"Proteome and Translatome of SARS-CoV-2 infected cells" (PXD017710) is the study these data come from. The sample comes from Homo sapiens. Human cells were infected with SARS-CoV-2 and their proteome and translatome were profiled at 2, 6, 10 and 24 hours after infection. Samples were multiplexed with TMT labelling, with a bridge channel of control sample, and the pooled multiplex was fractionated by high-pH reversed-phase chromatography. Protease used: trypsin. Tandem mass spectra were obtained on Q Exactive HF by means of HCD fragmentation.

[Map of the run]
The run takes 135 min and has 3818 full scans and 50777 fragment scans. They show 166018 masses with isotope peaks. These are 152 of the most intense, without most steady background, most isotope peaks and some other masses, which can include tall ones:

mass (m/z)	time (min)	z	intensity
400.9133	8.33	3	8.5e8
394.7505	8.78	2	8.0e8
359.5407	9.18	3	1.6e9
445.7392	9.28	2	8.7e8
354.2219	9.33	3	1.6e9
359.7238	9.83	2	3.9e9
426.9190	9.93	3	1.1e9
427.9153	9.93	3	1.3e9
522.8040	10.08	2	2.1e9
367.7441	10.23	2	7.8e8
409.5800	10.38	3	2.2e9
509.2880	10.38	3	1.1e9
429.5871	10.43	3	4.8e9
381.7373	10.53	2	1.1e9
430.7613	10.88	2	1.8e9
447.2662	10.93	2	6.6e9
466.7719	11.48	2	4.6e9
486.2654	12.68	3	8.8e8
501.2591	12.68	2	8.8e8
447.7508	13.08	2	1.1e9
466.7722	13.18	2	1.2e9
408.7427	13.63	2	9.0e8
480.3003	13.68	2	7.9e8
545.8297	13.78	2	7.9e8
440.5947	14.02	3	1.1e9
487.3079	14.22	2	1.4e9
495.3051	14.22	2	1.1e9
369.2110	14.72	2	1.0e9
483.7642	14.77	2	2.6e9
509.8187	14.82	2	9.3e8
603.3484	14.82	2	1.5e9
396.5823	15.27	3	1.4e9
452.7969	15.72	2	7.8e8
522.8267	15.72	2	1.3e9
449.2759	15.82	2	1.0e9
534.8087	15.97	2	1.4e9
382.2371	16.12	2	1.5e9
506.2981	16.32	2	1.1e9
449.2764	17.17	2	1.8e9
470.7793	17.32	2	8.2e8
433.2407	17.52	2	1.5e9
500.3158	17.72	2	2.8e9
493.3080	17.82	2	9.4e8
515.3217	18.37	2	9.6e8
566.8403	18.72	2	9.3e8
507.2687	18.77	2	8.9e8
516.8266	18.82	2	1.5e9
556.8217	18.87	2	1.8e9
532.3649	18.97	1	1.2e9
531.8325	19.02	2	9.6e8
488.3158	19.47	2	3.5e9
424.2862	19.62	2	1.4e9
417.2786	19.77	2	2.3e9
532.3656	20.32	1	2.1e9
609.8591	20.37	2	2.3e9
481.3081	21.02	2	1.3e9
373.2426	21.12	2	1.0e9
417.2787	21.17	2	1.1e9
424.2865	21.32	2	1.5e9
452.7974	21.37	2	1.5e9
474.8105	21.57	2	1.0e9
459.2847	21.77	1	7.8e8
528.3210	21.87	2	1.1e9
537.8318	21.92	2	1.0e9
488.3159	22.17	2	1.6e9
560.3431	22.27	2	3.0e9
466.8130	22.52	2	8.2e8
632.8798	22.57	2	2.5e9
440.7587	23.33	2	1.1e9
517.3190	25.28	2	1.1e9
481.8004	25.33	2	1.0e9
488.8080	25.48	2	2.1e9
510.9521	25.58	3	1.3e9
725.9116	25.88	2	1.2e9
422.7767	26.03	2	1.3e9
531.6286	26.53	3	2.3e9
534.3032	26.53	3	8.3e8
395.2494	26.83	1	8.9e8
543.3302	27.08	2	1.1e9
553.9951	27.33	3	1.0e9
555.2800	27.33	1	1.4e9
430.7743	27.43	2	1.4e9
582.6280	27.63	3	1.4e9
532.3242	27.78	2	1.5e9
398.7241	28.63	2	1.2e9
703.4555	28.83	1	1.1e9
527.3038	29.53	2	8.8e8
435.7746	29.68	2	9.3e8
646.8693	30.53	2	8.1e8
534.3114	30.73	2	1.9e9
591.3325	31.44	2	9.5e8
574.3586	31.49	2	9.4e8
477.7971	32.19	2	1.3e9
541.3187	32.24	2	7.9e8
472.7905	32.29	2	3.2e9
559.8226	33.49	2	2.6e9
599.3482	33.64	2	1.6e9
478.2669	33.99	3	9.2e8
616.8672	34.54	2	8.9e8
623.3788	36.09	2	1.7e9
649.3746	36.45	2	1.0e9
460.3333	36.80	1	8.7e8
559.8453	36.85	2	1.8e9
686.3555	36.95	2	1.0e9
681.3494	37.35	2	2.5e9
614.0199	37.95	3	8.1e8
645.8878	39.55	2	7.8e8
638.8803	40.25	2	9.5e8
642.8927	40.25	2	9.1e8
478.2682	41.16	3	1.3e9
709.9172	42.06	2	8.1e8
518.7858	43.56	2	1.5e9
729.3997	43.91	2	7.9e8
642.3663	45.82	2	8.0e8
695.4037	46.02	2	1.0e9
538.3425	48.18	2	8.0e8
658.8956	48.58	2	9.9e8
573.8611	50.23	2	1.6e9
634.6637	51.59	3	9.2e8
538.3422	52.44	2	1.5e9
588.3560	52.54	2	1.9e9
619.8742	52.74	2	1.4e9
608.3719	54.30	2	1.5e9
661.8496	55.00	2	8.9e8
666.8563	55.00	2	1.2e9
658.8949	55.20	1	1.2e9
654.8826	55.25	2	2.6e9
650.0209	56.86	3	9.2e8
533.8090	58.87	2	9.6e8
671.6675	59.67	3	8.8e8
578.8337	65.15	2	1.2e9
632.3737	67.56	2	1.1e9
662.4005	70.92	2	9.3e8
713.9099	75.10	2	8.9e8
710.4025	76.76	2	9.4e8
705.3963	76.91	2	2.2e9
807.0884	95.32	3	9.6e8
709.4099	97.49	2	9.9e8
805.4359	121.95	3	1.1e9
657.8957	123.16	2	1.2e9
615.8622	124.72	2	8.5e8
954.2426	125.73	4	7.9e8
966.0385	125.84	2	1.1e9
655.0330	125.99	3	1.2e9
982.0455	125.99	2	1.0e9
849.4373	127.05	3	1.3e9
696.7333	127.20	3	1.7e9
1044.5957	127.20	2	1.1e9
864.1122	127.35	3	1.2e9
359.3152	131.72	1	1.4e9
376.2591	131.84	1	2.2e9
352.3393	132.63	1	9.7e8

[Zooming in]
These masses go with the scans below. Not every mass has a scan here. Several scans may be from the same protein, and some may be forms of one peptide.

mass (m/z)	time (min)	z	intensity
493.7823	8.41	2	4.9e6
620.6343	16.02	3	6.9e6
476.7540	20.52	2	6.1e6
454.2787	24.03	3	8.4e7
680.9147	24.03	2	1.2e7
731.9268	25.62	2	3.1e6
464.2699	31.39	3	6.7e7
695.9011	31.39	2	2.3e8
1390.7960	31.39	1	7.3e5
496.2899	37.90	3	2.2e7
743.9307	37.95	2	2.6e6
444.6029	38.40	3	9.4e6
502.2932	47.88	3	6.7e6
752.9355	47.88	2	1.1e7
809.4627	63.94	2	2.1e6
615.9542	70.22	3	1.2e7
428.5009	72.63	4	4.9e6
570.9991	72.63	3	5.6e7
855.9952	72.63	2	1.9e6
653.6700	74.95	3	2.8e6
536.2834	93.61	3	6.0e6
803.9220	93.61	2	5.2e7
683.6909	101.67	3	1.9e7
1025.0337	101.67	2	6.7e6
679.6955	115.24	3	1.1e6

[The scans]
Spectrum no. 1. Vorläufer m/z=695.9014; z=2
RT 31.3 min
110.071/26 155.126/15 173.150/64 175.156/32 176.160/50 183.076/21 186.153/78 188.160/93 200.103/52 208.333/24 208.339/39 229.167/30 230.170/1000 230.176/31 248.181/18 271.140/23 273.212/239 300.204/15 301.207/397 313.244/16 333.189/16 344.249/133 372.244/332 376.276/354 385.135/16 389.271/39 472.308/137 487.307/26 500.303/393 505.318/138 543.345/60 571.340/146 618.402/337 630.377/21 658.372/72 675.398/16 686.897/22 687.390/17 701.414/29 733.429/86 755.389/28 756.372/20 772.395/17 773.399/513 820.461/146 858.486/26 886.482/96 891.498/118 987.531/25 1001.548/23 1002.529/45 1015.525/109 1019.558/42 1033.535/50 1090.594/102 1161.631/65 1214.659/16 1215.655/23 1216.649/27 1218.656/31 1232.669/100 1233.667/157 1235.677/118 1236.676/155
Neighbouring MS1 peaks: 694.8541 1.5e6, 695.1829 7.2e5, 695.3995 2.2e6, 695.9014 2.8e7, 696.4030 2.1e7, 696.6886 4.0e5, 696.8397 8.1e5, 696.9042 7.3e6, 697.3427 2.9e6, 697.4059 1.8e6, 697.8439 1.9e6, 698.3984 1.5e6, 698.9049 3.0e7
Rank 1: [+229.1629]-AAQASDLEK[+229.1629]
Reliability: high
Alternatives: none close
From: Transaldolase (TALDO1, P37837)
Annotated peaks: [(200.103, "int(AQ)"), (230.170, "tag ion"), (271.140, "int(AQA)"), (273.212, "a1+"), (301.207, "b1+"), (344.249, "a2+"), (372.244, "b2+"), (376.276, "y1+"), (472.308, "a3+"), (487.307, "y2-H2O+"), (500.303, "b3+"), (505.318, "y2+"), (543.345, "a4+"), (571.340, "b4+"), (618.402, "y3+"), (630.377, "a5+"), (658.372, "b5+"), (686.897, "precursor-H2O++"), (687.390, "precursor-NH3++"), (733.429, "y4+"), (755.389, "b6-H2O+"), (756.372, "b6-NH3+"), (773.399, "b6+"), (820.461, "y5+"), (858.486, "a7+"), (886.482, "b7+"), (891.498, "y6+"), (987.531, "a8+"), (1001.548, "y7-H2O+"), (1002.529, "y7-NH3+"), (1015.525, "b8+"), (1019.558, "y7+"), (1090.594, "y8+")]

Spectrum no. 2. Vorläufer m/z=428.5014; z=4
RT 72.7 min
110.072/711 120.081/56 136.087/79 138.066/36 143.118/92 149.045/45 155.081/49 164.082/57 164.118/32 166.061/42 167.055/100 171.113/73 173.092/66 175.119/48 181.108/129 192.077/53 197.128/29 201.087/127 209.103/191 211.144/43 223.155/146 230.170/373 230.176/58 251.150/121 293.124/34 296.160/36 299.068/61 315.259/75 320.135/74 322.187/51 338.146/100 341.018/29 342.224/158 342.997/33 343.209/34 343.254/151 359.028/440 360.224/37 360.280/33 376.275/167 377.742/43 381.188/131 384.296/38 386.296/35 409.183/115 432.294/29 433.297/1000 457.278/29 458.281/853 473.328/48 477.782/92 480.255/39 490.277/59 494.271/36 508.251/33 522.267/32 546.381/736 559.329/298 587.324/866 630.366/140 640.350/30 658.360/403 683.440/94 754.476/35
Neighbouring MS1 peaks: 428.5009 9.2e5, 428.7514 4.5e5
Rank 1: [+229.1629]-LDEAVAEAHLGK[+229.1629]
Reliability: high
Alternatives: none close
From: Adenosylhomocysteinase (AHCY, P23526)
Annotated peaks: [(110.072, "H immonium"), (143.118, "int(AV-CO)"), (171.113, "int(AV)"), (173.092, "int(EA-CO)"), (181.108, "int(AH-CO)"), (201.087, "int(EA)"), (209.103, "int(AH)"), (223.155, "int(HL-CO)"), (230.170, "tag ion"), (251.150, "int(HL)"), (315.259, "a1+"), (320.135, "int(EAH-H2O)"), (322.187, "int(AHL)"), (338.146, "int(EAH)"), (342.224, "y4++"), (343.254, "b1+"), (376.275, "y1+"), (377.742, "y5++"), (409.183, "int(AEAH)"), (433.297, "y2+"), (458.281, "b2+"), (477.782, "y7++"), (546.381, "y3+"), (559.329, "a3+"), (587.324, "b3+"), (630.366, "a4+"), (640.350, "b4-H2O+"), (658.360, "b4+"), (683.440, "y4+"), (754.476, "y5+")]

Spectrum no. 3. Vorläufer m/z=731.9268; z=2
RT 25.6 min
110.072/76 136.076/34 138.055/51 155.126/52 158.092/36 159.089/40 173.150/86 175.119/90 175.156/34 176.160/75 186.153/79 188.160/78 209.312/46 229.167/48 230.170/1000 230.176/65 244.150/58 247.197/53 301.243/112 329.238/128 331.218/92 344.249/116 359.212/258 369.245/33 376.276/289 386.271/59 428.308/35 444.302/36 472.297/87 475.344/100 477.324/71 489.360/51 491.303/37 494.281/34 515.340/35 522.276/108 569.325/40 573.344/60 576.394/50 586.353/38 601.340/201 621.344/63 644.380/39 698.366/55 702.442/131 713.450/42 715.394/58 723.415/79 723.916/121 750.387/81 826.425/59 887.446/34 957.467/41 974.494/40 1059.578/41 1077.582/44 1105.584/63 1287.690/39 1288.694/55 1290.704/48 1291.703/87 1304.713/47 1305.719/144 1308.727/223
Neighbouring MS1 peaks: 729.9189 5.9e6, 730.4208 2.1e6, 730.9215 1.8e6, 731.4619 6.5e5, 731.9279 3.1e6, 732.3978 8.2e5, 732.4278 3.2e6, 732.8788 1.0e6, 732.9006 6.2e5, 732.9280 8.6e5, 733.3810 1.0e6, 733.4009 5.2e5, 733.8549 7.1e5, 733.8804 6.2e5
Rank 1: [+229.1629]-RAEEQMLK[+229.1629]
Reliability: high
Alternatives: none close
From: Eukaryotic translation initiation factor 3 subunit A (EIF3A, Q14152)
Annotated peaks: [(230.170, "tag ion"), (376.276, "y1+"), (386.271, "b1+"), (489.360, "y2+"), (569.325, "b3-NH3+"), (586.353, "b3+"), (698.366, "b4-NH3+"), (715.394, "b4+"), (723.415, "precursor-NH3++"), (723.916, "precursor-NH3++ 13C"), (826.425, "b5-NH3+"), (957.467, "b6-NH3+"), (974.494, "b6+"), (1059.578, "y7-H2O+"), (1077.582, "y7+")]

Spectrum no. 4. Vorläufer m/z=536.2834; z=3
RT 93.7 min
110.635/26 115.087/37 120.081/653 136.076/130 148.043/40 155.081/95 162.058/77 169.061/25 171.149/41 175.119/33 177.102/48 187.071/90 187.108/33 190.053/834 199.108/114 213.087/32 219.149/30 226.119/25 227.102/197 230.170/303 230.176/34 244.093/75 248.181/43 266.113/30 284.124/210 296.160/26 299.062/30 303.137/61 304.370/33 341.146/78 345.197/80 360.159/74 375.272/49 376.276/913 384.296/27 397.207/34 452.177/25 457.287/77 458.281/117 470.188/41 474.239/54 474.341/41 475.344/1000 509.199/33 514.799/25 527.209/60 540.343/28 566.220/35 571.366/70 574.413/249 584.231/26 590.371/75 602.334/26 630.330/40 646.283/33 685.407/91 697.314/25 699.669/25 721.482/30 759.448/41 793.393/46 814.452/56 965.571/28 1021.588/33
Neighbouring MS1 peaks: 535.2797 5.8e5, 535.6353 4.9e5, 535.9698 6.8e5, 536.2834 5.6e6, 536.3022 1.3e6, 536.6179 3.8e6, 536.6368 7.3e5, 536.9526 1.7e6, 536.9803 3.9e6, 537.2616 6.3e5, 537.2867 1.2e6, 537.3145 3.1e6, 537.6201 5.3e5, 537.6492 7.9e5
Rank 1: [+42.0106]-M[+15.9949]LGPEGGEGFVVK[+229.1629]
Reliability: high
Alternatives: none close
From: Heterogeneous nuclear ribonucleoprotein F (HNRNPF, P52597)
Annotated peaks: [(120.081, "F immonium"), (155.081, "int(GP)"), (162.058, "a1+"), (169.061, "int(EG-H2O)"), (187.071, "int(EG)"), (190.053, "b1+"), (199.108, "int(PE-CO)"), (227.102, "int(PE)"), (230.170, "tag ion"), (244.093, "int(EGG)"), (266.113, "int(GPE-H2O)"), (284.124, "int(GPE)"), (296.160, "b3-CH4SO+"), (303.137, "b2+"), (341.146, "int(GPEG)"), (360.159, "b3+"), (376.276, "y1+"), (397.207, "int(LGPE)"), (470.188, "int(PEGGE)"), (475.344, "y2+"), (527.209, "int(PEGGEG)"), (574.413, "y3+"), (721.482, "y4+"), (1021.588, "y8+")]

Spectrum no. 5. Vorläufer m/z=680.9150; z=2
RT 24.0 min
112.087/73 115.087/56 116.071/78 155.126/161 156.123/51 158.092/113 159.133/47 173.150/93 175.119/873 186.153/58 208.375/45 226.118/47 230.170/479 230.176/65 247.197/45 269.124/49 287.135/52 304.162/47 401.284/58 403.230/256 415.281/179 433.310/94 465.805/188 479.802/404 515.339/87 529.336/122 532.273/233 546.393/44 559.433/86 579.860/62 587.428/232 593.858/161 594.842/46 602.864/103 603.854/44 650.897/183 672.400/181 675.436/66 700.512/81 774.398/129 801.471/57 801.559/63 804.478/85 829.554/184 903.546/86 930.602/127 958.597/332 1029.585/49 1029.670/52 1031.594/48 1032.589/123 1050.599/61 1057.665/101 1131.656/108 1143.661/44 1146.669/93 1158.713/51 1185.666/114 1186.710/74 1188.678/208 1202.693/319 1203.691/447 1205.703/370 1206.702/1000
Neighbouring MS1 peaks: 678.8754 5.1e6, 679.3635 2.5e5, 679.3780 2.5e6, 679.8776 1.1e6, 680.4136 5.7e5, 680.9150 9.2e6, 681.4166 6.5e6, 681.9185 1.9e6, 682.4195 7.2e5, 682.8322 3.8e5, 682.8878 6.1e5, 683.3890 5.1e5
Rank 1: [+229.1629]-K[+229.1629]LEEVER
Reliability: high
Alternatives: none close
From: Eukaryotic translation initiation factor 3 subunit A (EIF3A, Q14152) (or a close relative)
Annotated peaks: [(112.087, "R-NH3 immonium"), (158.092, "y1-NH3+"), (175.119, "y1+"), (230.170, "tag ion"), (287.135, "y2-NH3+"), (304.162, "y2+"), (403.230, "y3+"), (479.802, "b4++"), (529.336, "b5++"), (532.273, "y4+"), (559.433, "a1+"), (587.428, "b1+"), (593.858, "b6++"), (672.400, "precursor-NH3++"), (700.512, "b2+"), (774.398, "y6+"), (801.559, "a3+"), (829.554, "b3+"), (930.602, "a4+"), (958.597, "b4+"), (1029.670, "a5+"), (1057.665, "b5+"), (1158.713, "a6+"), (1186.710, "b6+")]

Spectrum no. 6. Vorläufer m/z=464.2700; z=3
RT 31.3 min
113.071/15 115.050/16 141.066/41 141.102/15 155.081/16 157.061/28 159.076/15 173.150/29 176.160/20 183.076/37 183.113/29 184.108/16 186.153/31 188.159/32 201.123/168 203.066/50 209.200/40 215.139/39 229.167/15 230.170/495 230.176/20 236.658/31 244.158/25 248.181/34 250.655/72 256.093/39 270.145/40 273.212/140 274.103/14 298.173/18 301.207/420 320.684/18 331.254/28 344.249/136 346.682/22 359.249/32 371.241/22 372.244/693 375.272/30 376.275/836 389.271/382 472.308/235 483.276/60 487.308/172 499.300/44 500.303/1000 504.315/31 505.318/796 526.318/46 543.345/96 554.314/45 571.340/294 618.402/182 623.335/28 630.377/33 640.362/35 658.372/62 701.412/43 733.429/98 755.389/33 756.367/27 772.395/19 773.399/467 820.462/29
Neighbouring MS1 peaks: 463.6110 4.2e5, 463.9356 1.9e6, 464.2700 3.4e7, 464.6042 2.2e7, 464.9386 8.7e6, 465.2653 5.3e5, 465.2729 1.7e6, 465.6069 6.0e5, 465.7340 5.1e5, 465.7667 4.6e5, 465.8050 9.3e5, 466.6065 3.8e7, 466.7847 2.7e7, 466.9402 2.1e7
Same neutral mass as scan 1, in a different charge state and at about the same time. Shared peaks include scan 1's b4+, b5+, b6+, y1+, y2+, y3+, y4+ and y5+.
Rank 1: [+229.1629]-AAQASDLEK[+229.1629]
Reliability: high
Alternatives: none close
From: Transaldolase (TALDO1, P37837)
Annotated peaks: [(141.066, "int(AS-H2O)"), (159.076, "int(AS)"), (203.066, "int(SD)"), (230.170, "tag ion"), (244.158, "y2-H2O++"), (256.093, "int(ASD-H2O)"), (273.212, "a1+"), (274.103, "int(ASD)"), (301.207, "b1+"), (344.249, "a2+"), (359.249, "y1-NH3+"), (372.244, "b2+"), (376.275, "y1+"), (472.308, "a3+"), (483.276, "b3-NH3+"), (487.308, "y2-H2O+"), (500.303, "b3+"), (505.318, "y2+"), (543.345, "a4+"), (554.314, "b4-NH3+"), (571.340, "b4+"), (618.402, "y3+"), (630.377, "a5+"), (640.362, "b5-H2O+"), (658.372, "b5+"), (733.429, "y4+"), (755.389, "b6-H2O+"), (756.367, "b6-NH3+"), (773.399, "b6+"), (820.462, "y5+")]

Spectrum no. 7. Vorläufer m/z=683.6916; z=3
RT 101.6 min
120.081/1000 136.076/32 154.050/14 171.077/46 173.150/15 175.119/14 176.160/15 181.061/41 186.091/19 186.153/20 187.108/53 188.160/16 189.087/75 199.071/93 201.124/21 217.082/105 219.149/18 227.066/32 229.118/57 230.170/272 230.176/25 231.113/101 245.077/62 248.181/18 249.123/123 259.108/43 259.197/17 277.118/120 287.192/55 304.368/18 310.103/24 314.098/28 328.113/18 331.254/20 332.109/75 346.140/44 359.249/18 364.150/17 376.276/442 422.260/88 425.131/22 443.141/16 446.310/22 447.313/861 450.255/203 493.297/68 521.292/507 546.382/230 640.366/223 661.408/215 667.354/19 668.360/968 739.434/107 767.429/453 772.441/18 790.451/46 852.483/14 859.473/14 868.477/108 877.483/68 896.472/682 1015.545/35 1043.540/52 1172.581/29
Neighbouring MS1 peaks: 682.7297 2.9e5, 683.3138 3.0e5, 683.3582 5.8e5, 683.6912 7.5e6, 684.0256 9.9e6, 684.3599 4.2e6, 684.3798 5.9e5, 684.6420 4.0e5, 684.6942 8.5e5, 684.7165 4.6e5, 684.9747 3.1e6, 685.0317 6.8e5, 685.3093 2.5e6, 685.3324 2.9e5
Rank 1: [+229.1629]-GYAFVEFESEDVAK[+229.1629]
Reliability: high
Alternatives: none close
From: MKI67 FHA domain-interacting nucleolar phosphoprotein (NIFK, Q9BYG3)
Annotated peaks: [(120.081, "F immonium"), (136.076, "Y immonium"), (189.087, "int(ES-CO)"), (199.071, "int(ES-H2O)"), (201.124, "int(VE-CO)"), (217.082, "int(ES)"), (227.066, "int(ED-H2O)"), (229.118, "int(VE)"), (230.170, "tag ion"), (245.077, "int(ED)"), (249.123, "int(EF-CO)"), (259.108, "int(EF-H2O)"), (259.197, "a1+"), (277.118, "int(EF)"), (287.192, "b1+"), (314.098, "int(SED-H2O)"), (332.109, "int(SED)"), (346.140, "int(FES-H2O)"), (359.249, "y1-NH3+"), (364.150, "int(FES)"), (376.276, "y1+"), (422.260, "a2+"), (447.313, "y2+"), (450.255, "b2+"), (493.297, "a3+"), (521.292, "b3+"), (546.382, "y3+"), (640.366, "a4+"), (661.408, "y4+"), (668.360, "b4+"), (739.434, "a5+"), (767.429, "b5+"), (772.441, "y5-H2O+"), (790.451, "y5+"), (859.473, "y6-H2O+"), (868.477, "a6+"), (877.483, "y6+"), (896.472, "b6+"), (1015.545, "a7+"), (1043.540, "b7+"), (1172.581, "b8+")]

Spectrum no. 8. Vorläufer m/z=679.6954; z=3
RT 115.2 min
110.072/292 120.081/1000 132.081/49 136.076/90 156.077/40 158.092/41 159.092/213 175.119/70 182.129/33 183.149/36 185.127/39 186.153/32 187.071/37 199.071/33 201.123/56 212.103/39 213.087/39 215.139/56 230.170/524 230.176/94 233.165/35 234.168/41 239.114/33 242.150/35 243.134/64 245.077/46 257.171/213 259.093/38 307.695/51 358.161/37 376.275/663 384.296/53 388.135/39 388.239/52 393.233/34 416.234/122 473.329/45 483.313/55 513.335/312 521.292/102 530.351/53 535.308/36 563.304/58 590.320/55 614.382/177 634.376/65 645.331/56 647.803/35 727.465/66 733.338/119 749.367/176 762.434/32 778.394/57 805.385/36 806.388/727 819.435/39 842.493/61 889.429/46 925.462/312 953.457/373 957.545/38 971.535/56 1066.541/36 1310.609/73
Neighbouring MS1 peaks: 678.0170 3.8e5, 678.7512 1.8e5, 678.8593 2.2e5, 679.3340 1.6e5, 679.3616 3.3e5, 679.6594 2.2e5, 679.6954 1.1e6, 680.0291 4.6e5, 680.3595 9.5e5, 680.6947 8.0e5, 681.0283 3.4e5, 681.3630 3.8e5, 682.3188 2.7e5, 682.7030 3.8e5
Rank 1: [+229.1629]-GEFDAGFIEDLTHK[+229.1629]
Reliability: high
Alternatives: none close
From: Centrosomal protein CCDC61 (CCDC61, Q9Y6R9)
Annotated peaks: [(110.072, "H immonium"), (120.081, "F immonium"), (187.071, "int(DA)"), (215.139, "int(LT)"), (230.170, "tag ion"), (239.114, "int(TH)"), (243.134, "int(IE)"), (245.077, "int(ED)"), (257.171, "y2++"), (307.695, "y3++"), (358.161, "int(IED)"), (376.275, "y1+"), (388.239, "a2+"), (416.234, "b2+"), (513.335, "y2+"), (535.308, "a3+"), (563.304, "b3+"), (614.382, "y3+"), (727.465, "y4+"), (749.367, "b5+"), (778.394, "a6+"), (806.388, "b6+"), (842.493, "y5+"), (925.462, "a7+"), (953.457, "b7+"), (971.535, "y6+"), (1066.541, "b8+"), (1310.609, "b10+")]

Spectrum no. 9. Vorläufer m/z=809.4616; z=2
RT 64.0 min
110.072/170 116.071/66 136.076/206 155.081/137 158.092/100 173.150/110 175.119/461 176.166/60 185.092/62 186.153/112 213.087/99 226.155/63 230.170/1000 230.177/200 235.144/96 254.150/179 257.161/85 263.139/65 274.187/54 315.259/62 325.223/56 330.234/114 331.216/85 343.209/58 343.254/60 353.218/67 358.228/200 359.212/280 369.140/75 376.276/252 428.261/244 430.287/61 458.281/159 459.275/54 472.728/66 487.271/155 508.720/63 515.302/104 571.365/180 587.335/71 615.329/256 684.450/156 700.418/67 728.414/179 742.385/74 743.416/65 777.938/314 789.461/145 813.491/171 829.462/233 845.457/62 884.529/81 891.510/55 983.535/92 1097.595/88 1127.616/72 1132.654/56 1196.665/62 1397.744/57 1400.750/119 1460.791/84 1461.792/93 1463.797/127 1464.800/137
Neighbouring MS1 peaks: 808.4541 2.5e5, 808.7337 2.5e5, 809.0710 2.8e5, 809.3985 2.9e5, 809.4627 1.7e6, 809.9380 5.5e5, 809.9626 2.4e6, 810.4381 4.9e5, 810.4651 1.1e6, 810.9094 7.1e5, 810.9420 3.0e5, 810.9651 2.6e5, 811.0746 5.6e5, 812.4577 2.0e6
Rank 1: [+229.1629]-QEQLTPGVVYVR
Reliability: high
Alternatives: none close
From: MKI67 FHA domain-interacting nucleolar phosphoprotein (NIFK, Q9BYG3)
Annotated peaks: [(136.076, "Y immonium"), (158.092, "y1-NH3+"), (175.119, "y1+"), (230.170, "tag ion"), (254.150, "int(PGV)"), (257.161, "y2-NH3+"), (274.187, "y2+"), (330.234, "a1+"), (353.218, "int(PGVV)"), (358.228, "b1+"), (459.275, "a2+"), (487.271, "b2+"), (587.335, "a3+"), (615.329, "b3+"), (700.418, "a4+"), (728.414, "b4+"), (789.461, "y7+"), (829.462, "b5+"), (983.535, "b7+")]

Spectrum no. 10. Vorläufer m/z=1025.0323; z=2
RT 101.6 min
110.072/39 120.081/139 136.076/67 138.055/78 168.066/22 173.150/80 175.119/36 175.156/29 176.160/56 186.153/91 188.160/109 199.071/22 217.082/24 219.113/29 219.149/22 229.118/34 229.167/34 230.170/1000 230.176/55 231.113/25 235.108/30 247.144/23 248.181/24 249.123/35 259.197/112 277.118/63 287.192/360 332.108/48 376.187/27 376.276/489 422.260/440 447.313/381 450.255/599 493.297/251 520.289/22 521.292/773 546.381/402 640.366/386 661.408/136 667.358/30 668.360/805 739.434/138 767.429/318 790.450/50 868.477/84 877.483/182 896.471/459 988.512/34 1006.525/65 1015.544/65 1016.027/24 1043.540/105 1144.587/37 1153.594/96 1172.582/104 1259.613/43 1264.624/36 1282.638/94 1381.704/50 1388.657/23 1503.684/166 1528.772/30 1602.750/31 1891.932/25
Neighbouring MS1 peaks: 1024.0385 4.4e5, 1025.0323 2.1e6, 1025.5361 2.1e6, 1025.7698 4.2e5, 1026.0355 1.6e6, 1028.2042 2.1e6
Same neutral mass as scan 7, at another charge and at about the same time. The peaks in common include scan 7's b7+, b8+, y1+, y2+, y3+, y4+, y5+ and y6+.
Rank 1: [+229.1629]-GYAFVEFESEDVAK[+229.1629]
Reliability: high
Alternatives: none close
From: MKI67 FHA domain-interacting nucleolar phosphoprotein (NIFK, Q9BYG3)
Annotated peaks: [(120.081, "F immonium"), (136.076, "Y immonium"), (199.071, "int(ES-H2O)"), (217.082, "int(ES)"), (219.113, "int(AF)"), (219.149, "int(FV-CO)"), (229.118, "int(VE)"), (230.170, "tag ion"), (235.108, "int(YA)"), (247.144, "int(FV)"), (249.123, "int(EF-CO)"), (259.197, "a1+"), (277.118, "int(EF)"), (287.192, "b1+"), (332.108, "int(SED)"), (376.187, "int(FVE)"), (376.276, "y1+"), (422.260, "a2+"), (447.313, "y2+"), (450.255, "b2+"), (493.297, "a3+"), (521.292, "b3+"), (546.381, "y3+"), (640.366, "a4+"), (661.408, "y4+"), (668.360, "b4+"), (739.434, "a5+"), (767.429, "b5+"), (790.450, "y5+"), (868.477, "a6+"), (877.483, "y6+"), (896.471, "b6+"), (988.512, "y7-H2O+"), (1006.525, "y7+"), (1015.544, "a7+"), (1016.027, "precursor-H2O++"), (1043.540, "b7+"), (1144.587, "a8+"), (1153.594, "y8+"), (1172.582, "b8+"), (1259.613, "b9+"), (1264.624, "y9-H2O+"), (1282.638, "y9+"), (1381.704, "y10+"), (1388.657, "b10+"), (1503.684, "b11+"), (1528.772, "y11+"), (1602.750, "b12+")]

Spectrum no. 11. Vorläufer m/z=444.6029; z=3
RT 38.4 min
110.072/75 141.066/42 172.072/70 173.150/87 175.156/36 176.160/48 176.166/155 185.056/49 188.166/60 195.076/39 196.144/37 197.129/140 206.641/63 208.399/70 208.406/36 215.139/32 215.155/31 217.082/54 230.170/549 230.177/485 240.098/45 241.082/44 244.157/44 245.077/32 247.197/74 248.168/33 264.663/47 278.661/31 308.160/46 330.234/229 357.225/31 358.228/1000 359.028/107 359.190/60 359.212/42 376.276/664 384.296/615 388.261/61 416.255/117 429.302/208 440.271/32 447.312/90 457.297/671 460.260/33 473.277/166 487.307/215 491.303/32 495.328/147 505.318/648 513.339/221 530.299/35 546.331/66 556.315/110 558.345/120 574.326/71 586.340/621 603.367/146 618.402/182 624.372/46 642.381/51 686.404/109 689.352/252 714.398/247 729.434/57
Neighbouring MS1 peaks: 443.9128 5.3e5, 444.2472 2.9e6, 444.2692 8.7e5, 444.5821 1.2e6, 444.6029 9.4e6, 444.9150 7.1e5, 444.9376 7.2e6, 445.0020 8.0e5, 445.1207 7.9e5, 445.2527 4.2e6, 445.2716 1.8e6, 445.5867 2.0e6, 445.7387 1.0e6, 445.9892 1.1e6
Rank 1: [+229.1629]-QVEQLEK[+229.1629]
Reliability: high
Alternatives: none close
From: Eukaryotic translation initiation factor 3 subunit A (EIF3A, Q14152)
Annotated peaks: [(230.170, "tag ion"), (244.157, "y2-H2O++"), (330.234, "a1+"), (358.228, "b1+"), (376.276, "y1+"), (429.302, "a2+"), (440.271, "b2-NH3+"), (457.297, "b2+"), (487.307, "y2-H2O+"), (505.318, "y2+"), (558.345, "a3+"), (586.340, "b3+"), (618.402, "y3+"), (686.404, "a4+"), (714.398, "b4+"), (729.434, "y4-NH3+")]

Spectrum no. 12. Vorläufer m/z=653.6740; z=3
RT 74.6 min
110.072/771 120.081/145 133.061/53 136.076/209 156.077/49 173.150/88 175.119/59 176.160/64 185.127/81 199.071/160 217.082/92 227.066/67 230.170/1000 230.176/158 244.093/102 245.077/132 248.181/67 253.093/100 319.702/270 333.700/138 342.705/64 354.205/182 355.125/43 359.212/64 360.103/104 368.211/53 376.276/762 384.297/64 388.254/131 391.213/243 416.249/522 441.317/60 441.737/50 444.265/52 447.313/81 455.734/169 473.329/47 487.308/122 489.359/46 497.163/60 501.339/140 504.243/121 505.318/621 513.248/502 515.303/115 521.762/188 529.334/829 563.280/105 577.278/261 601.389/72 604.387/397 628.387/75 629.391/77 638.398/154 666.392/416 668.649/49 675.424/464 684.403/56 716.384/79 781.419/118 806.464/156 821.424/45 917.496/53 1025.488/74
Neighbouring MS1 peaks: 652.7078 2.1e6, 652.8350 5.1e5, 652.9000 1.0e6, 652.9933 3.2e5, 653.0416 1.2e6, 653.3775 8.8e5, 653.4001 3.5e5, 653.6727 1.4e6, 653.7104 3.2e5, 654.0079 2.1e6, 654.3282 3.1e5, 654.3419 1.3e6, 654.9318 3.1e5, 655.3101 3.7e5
Rank 1: [+229.1629]-WLHN[+0.9840]EDQMAVEK[+229.1629]
Reliability: high
Alternatives: none close
From: Transaldolase (TALDO1, P37837)
Annotated peaks: [(110.072, "H immonium"), (217.082, "int(N[+0.9840]E-CO)"), (227.066, "int(N[+0.9840]E-H2O)"), (230.170, "tag ion"), (244.093, "int(DQ)"), (245.077, "int(N[+0.9840]E)"), (253.093, "int(HN[+0.9840])"), (333.700, "b3++"), (360.103, "int(N[+0.9840]ED)"), (376.276, "y1+"), (388.254, "a1+"), (391.213, "b4++"), (416.249, "b1+"), (455.734, "b5++"), (487.308, "y2-H2O+"), (497.163, "int(HN[+0.9840]ED)"), (501.339, "a2+"), (504.243, "b6-H2O++"), (505.318, "y2+"), (513.248, "b6++"), (529.334, "b2+"), (577.278, "b7++"), (604.387, "y3+"), (638.398, "a3+"), (666.392, "b3+"), (675.424, "y4+"), (781.419, "b4+"), (806.464, "y5+"), (917.496, "y6-NH3+"), (1025.488, "b6+")]

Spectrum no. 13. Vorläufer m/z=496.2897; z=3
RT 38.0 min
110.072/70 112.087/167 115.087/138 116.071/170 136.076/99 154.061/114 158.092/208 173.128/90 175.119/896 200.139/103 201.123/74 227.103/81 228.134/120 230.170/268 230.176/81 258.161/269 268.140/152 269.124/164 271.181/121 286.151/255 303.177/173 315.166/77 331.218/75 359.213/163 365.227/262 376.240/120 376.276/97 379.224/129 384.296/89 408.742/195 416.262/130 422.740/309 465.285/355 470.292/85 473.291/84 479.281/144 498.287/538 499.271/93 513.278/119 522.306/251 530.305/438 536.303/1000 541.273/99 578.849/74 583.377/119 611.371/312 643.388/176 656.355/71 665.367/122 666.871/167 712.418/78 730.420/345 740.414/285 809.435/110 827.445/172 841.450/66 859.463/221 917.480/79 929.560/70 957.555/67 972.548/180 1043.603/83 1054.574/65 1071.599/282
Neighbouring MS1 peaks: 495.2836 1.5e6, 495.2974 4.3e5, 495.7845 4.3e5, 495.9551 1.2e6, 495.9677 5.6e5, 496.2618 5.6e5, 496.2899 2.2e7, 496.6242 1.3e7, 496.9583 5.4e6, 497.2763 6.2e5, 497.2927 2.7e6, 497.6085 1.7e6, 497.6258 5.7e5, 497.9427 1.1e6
Rank 1: [+229.1629]-ERLESLNIQR
Reliability: high
Alternatives: none close
From: Eukaryotic translation initiation factor 3 subunit A (EIF3A, Q14152)
Annotated peaks: [(112.087, "R-NH3 immonium"), (158.092, "y1-NH3+"), (173.128, "int(SL-CO)"), (175.119, "y1+"), (200.139, "int(LN-CO)"), (201.123, "int(SL)"), (228.134, "int(LN)"), (230.170, "tag ion"), (258.161, "b2++"), (286.151, "y2-NH3+"), (303.177, "y2+"), (315.166, "int(SLN)"), (331.218, "a1+"), (359.213, "b1+"), (379.224, "b4++"), (416.262, "y3+"), (422.740, "b5++"), (479.281, "b6++"), (498.287, "b2-NH3+"), (513.278, "y4-NH3+"), (530.305, "y4+"), (536.303, "b7++"), (611.371, "b3-NH3+"), (643.388, "y5+"), (730.420, "y6+"), (740.414, "b4-NH3+"), (827.445, "b5-NH3+"), (841.450, "y7-H2O+"), (859.463, "y7+"), (929.560, "a6+"), (957.555, "b6+"), (972.548, "y8+"), (1043.603, "a7+"), (1054.574, "b7-NH3+"), (1071.599, "b7+")]

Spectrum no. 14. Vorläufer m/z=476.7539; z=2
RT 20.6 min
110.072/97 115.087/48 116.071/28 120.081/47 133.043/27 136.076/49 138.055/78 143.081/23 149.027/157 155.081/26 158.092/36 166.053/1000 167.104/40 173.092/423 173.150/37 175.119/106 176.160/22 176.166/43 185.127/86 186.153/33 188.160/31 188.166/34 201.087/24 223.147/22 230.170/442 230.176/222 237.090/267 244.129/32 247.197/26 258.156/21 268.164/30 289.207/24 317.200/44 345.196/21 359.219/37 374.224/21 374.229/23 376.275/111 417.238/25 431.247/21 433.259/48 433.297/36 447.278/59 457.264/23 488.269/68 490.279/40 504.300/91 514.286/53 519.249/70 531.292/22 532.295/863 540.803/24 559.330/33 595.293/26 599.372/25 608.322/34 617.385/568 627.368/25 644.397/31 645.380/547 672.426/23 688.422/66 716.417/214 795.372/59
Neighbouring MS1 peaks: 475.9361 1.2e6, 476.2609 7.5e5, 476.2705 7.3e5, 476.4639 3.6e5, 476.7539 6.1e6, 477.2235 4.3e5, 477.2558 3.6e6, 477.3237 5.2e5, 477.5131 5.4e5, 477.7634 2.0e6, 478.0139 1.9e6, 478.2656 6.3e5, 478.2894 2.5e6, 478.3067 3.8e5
Rank 1: [+229.1629]-SGTGIAAM[+15.9949]
Reliability: high
Alternatives: none close
From: V-type proton ATPase 16 kDa proteolipid subunit c (ATP6V0C, P27449)
Annotated peaks: [(115.087, "int(AA-CO)"), (143.081, "int(AA)"), (166.053, "y1+"), (173.092, "y2-CH4SO+"), (185.127, "int(IA)"), (230.170, "tag ion"), (237.090, "y2+"), (244.129, "y3-CH4SO+"), (289.207, "a1+"), (317.200, "b1+"), (374.224, "b2+"), (447.278, "a3+"), (457.264, "b3-H2O+"), (504.300, "a4+"), (514.286, "b4-H2O+"), (532.295, "b4+"), (617.385, "a5+"), (627.368, "b5-H2O+"), (645.380, "b5+"), (688.422, "a6+"), (716.417, "b6+")]

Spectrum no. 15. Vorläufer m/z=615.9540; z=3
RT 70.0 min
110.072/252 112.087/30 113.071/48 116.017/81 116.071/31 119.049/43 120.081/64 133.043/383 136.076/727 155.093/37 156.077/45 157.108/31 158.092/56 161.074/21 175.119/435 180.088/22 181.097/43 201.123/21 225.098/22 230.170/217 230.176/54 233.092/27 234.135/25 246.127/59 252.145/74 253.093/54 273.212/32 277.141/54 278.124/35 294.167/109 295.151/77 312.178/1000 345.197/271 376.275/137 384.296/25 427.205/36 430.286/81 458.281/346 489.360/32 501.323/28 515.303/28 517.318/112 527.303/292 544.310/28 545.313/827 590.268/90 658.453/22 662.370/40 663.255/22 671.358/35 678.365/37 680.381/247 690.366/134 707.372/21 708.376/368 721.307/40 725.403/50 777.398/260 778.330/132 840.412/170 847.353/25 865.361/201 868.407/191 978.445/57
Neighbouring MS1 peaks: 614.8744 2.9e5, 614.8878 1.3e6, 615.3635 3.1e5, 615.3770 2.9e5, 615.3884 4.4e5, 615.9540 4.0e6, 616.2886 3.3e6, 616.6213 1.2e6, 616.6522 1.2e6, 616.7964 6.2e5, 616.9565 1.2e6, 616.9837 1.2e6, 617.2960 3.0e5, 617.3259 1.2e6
Rank 1: [+229.1629]-DLSYC[+57.0215]LSGMYDHR
Reliability: high
Alternatives: none close
From: Heterogeneous nuclear ribonucleoprotein F (HNRNPF, P52597)
Annotated peaks: [(110.072, "H immonium"), (112.087, "R-NH3 immonium"), (133.043, "C(cam) immonium"), (136.076, "Y immonium"), (157.108, "y1-H2O+"), (158.092, "y1-NH3+"), (175.119, "y1+"), (201.123, "int(LS)"), (225.098, "int(DH-CO)"), (230.170, "tag ion"), (253.093, "int(DH)"), (294.167, "y2-H2O+"), (295.151, "y2-NH3+"), (312.178, "y2+"), (345.197, "b1+"), (427.205, "y3+"), (430.286, "a2+"), (458.281, "b2+"), (517.318, "a3+"), (527.303, "b3-H2O+"), (545.313, "b3+"), (590.268, "y4+"), (680.381, "a4+"), (690.366, "b4-H2O+"), (708.376, "b4+"), (721.307, "y5+"), (778.330, "y6+"), (840.412, "a5+"), (847.353, "y7-H2O+"), (865.361, "y7+"), (868.407, "b5+"), (978.445, "y8+")]

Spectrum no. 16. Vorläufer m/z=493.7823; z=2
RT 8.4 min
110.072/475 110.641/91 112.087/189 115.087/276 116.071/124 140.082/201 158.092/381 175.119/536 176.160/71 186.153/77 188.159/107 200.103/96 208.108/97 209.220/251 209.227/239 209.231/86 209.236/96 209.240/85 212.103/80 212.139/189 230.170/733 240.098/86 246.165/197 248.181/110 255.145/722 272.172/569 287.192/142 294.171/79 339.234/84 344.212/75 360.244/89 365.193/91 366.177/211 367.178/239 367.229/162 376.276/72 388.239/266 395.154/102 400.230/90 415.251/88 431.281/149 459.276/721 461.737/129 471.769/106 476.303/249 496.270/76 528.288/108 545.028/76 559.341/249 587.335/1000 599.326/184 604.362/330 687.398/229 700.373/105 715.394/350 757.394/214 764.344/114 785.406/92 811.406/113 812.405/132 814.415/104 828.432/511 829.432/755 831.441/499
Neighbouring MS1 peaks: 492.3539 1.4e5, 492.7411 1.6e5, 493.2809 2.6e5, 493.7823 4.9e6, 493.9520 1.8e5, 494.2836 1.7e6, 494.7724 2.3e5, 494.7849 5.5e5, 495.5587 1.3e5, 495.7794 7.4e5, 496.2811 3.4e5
Rank 1: [+229.1629]-GTAQQPR
Reliability: high
Alternatives: none close
From: V-type proton ATPase 16 kDa proteolipid subunit c (ATP6V0C, P27449) (or a close relative)
Annotated peaks: [(112.087, "R-NH3 immonium"), (158.092, "y1-NH3+"), (175.119, "y1+"), (230.170, "tag ion"), (255.145, "y2-NH3+"), (272.172, "y2+"), (287.192, "b1+"), (360.244, "a2+"), (388.239, "b2+"), (400.230, "y3+"), (431.281, "a3+"), (459.276, "b3+"), (528.288, "y4+"), (559.341, "a4+"), (587.335, "b4+"), (599.326, "y5+"), (687.398, "a5+"), (700.373, "y6+"), (715.394, "b5+")]

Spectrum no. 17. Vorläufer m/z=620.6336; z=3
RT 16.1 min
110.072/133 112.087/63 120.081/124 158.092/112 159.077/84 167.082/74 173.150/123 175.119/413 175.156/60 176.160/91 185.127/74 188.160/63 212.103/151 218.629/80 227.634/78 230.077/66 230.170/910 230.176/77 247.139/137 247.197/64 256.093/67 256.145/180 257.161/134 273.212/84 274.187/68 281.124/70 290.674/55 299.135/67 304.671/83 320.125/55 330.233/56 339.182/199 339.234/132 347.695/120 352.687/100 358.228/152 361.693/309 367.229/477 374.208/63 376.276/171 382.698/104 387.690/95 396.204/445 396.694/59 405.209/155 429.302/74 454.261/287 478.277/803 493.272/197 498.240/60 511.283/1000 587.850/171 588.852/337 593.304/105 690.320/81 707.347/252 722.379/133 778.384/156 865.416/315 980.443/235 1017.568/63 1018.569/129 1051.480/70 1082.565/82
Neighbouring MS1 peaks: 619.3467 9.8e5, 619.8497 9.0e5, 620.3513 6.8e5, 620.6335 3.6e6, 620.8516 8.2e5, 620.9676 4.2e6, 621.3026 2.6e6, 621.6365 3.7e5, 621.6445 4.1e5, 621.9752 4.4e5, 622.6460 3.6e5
Rank 1: [+229.1629]-HSGPNSADSANDGFVR
Reliability: high
Alternatives: none close
From: Heterogeneous nuclear ribonucleoprotein F (HNRNPF, P52597)
Annotated peaks: [(110.072, "H immonium"), (112.087, "R-NH3 immonium"), (120.081, "F immonium"), (158.092, "y1-NH3+"), (159.077, "int(SA)"), (175.119, "y1+"), (212.103, "int(PN)"), (218.629, "b2-H2O++"), (227.634, "b2++"), (230.077, "int(ND)"), (230.170, "tag ion"), (247.139, "b3-H2O++"), (256.145, "b3++"), (257.161, "y2-NH3+"), (274.187, "y2+"), (281.124, "int(PNS-H2O)"), (299.135, "int(PNS)"), (304.671, "b4++"), (320.125, "int(DGF)"), (339.234, "a1+"), (352.687, "b5-H2O++"), (361.693, "b5++"), (367.229, "b1+"), (396.204, "b6-H2O++"), (396.694, "b6-NH3++"), (405.209, "b6++"), (454.261, "b2+"), (478.277, "y4+"), (493.272, "b3-H2O+"), (498.240, "b8++"), (511.283, "b3+"), (593.304, "y5+"), (690.320, "y6-NH3+"), (707.347, "y6+"), (722.379, "b5+"), (778.384, "y7+"), (865.416, "y8+"), (980.443, "y9+"), (1051.480, "y10+")]

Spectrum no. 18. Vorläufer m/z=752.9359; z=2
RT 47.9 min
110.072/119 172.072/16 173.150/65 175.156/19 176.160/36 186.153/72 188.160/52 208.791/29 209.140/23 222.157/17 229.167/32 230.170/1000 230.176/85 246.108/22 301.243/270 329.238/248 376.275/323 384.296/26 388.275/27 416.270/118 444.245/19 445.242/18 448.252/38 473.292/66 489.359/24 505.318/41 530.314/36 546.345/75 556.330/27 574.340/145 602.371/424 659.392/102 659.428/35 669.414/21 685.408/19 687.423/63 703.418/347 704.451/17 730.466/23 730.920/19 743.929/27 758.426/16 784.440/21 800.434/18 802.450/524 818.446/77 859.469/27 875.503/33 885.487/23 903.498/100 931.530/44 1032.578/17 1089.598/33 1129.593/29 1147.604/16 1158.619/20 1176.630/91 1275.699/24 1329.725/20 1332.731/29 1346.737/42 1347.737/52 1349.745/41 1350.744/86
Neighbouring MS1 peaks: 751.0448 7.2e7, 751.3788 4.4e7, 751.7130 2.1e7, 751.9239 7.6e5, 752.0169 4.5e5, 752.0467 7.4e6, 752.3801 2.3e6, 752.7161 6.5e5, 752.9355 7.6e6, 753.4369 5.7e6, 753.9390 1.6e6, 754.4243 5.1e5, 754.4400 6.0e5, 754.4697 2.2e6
Rank 1: [+229.1629]-VSGTLDTPEK[+229.1629]
Reliability: high
Alternatives: none close
From: MKI67 FHA domain-interacting nucleolar phosphoprotein (NIFK, Q9BYG3)
Annotated peaks: [(230.170, "tag ion"), (246.108, "int(SGT)"), (301.243, "a1+"), (329.238, "b1+"), (376.275, "y1+"), (388.275, "a2+"), (416.270, "b2+"), (473.292, "b3+"), (505.318, "y2+"), (546.345, "a4+"), (556.330, "b4-H2O+"), (574.340, "b4+"), (602.371, "y3+"), (659.428, "a5+"), (669.414, "b5-H2O+"), (685.408, "y4-H2O+"), (687.423, "b5+"), (703.418, "y4+"), (743.929, "precursor-H2O++"), (784.440, "b6-H2O+"), (800.434, "y5-H2O+"), (802.450, "b6+"), (818.446, "y5+"), (875.503, "a7+"), (885.487, "b7-H2O+"), (903.498, "b7+"), (931.530, "y6+"), (1032.578, "y7+"), (1089.598, "y8+"), (1129.593, "b9+"), (1158.619, "y9-H2O+"), (1176.630, "y9+")]

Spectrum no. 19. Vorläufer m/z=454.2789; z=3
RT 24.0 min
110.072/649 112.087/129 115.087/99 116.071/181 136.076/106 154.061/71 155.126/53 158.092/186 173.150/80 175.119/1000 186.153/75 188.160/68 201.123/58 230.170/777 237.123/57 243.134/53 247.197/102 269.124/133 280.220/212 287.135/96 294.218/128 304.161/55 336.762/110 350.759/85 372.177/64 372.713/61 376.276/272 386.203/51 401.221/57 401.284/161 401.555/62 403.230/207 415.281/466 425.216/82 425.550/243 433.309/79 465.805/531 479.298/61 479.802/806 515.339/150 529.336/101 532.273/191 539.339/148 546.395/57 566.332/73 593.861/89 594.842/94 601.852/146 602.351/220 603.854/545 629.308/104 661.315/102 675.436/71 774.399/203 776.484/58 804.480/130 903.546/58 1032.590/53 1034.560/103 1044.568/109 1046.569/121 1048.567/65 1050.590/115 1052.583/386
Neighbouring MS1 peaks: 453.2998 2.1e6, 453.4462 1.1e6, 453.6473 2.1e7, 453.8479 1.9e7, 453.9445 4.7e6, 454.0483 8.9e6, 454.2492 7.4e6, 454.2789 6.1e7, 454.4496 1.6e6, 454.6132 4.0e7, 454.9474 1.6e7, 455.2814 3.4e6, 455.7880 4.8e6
Same neutral mass as scan 5, in a different charge state and at about the same time. Shared peaks include scan 5's b4++, b5++, b6++, y1+, y2+, y3+, y4+ and y6+.
Rank 1: [+229.1629]-K[+229.1629]LEEVER
Reliability: high
Alternatives: none close
From: Eukaryotic translation initiation factor 3 subunit A (EIF3A, Q14152) (or a close relative)
Annotated peaks: [(112.087, "R-NH3 immonium"), (158.092, "y1-NH3+"), (175.119, "y1+"), (230.170, "tag ion"), (287.135, "y2-NH3+"), (294.218, "b1++"), (304.161, "y2+"), (350.759, "b2++"), (372.177, "int(LEE)"), (386.203, "y3-NH3+"), (403.230, "y3+"), (415.281, "b3++"), (479.802, "b4++"), (529.336, "b5++"), (532.273, "y4+"), (593.861, "b6++"), (661.315, "y5+"), (774.399, "y6+")]

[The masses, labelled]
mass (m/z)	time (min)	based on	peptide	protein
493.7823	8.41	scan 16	[+229.1629]-GTAQQPR	ATP6V0C (or a close relative)
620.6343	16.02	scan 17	[+229.1629]-HSGPNSADSANDGFVR	HNRNPF
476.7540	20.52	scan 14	[+229.1629]-SGTGIAAM[+15.9949]	ATP6V0C
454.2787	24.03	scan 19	[+229.1629]-K[+229.1629]LEEVER	EIF3A (or a close relative)
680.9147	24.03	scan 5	[+229.1629]-K[+229.1629]LEEVER	EIF3A (or a close relative)
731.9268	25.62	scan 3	[+229.1629]-RAEEQMLK[+229.1629]	EIF3A
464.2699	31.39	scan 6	[+229.1629]-AAQASDLEK[+229.1629]	TALDO1
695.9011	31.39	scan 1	[+229.1629]-AAQASDLEK[+229.1629]	TALDO1
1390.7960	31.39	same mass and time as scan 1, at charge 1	[+229.1629]-AAQASDLEK[+229.1629]	TALDO1
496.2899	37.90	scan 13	[+229.1629]-ERLESLNIQR	EIF3A
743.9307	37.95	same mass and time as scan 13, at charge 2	[+229.1629]-ERLESLNIQR	EIF3A
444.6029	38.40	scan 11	[+229.1629]-QVEQLEK[+229.1629]	EIF3A
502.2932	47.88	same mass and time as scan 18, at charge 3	[+229.1629]-VSGTLDTPEK[+229.1629]	NIFK
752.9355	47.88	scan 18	[+229.1629]-VSGTLDTPEK[+229.1629]	NIFK
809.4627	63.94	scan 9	[+229.1629]-QEQLTPGVVYVR	NIFK
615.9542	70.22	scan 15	[+229.1629]-DLSYC[+57.0215]LSGMYDHR	HNRNPF
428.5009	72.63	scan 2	[+229.1629]-LDEAVAEAHLGK[+229.1629]	AHCY
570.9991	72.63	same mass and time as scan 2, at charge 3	[+229.1629]-LDEAVAEAHLGK[+229.1629]	AHCY
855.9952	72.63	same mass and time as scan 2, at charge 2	[+229.1629]-LDEAVAEAHLGK[+229.1629]	AHCY
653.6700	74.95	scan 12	[+229.1629]-WLHN[+0.9840]EDQMAVEK[+229.1629]	TALDO1
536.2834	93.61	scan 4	[+42.0106]-M[+15.9949]LGPEGGEGFVVK[+229.1629]	HNRNPF
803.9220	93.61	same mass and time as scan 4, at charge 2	[+42.0106]-M[+15.9949]LGPEGGEGFVVK[+229.1629]	HNRNPF
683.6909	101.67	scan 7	[+229.1629]-GYAFVEFESEDVAK[+229.1629]	NIFK
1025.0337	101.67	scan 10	[+229.1629]-GYAFVEFESEDVAK[+229.1629]	NIFK
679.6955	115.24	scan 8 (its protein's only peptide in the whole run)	[+229.1629]-GEFDAGFIEDLTHK[+229.1629]	CCDC61 (rests on one peptide)

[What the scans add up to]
- Scans 1, 6 and 12: 2 peptides of Transaldolase (TALDO1, P37837). These scans cover residues 278-286 and 296-307 of its 337 residues.
- Scans 3, 5, 11, 13 and 19: 4 peptides of Eukaryotic translation initiation factor 3 subunit A (EIF3A, Q14152). These scans cover residues 580-589, 673-679, 817-824 and 850-856 of its 1382 residues. 1 of the peptides could also come from a close relative.
- Scans 4, 15 and 17: 3 peptides of Heterogeneous nuclear ribonucleoprotein F (HNRNPF, P52597). These scans cover residues 2-14, 99-114 and 263-275 of its 415 residues.
- Scans 7, 9, 10 and 18: 3 peptides of MKI67 FHA domain-interacting nucleolar phosphoprotein (NIFK, Q9BYG3). These scans cover residues 39-50, 87-100 and 217-226 of its 293 residues.
- Scans 14 and 16: 2 peptides of V-type proton ATPase 16 kDa proteolipid subunit c (ATP6V0C, P27449). These scans cover residues 37-44 and 120-126 of its 155 residues. 1 of the peptides could also come from a close relative.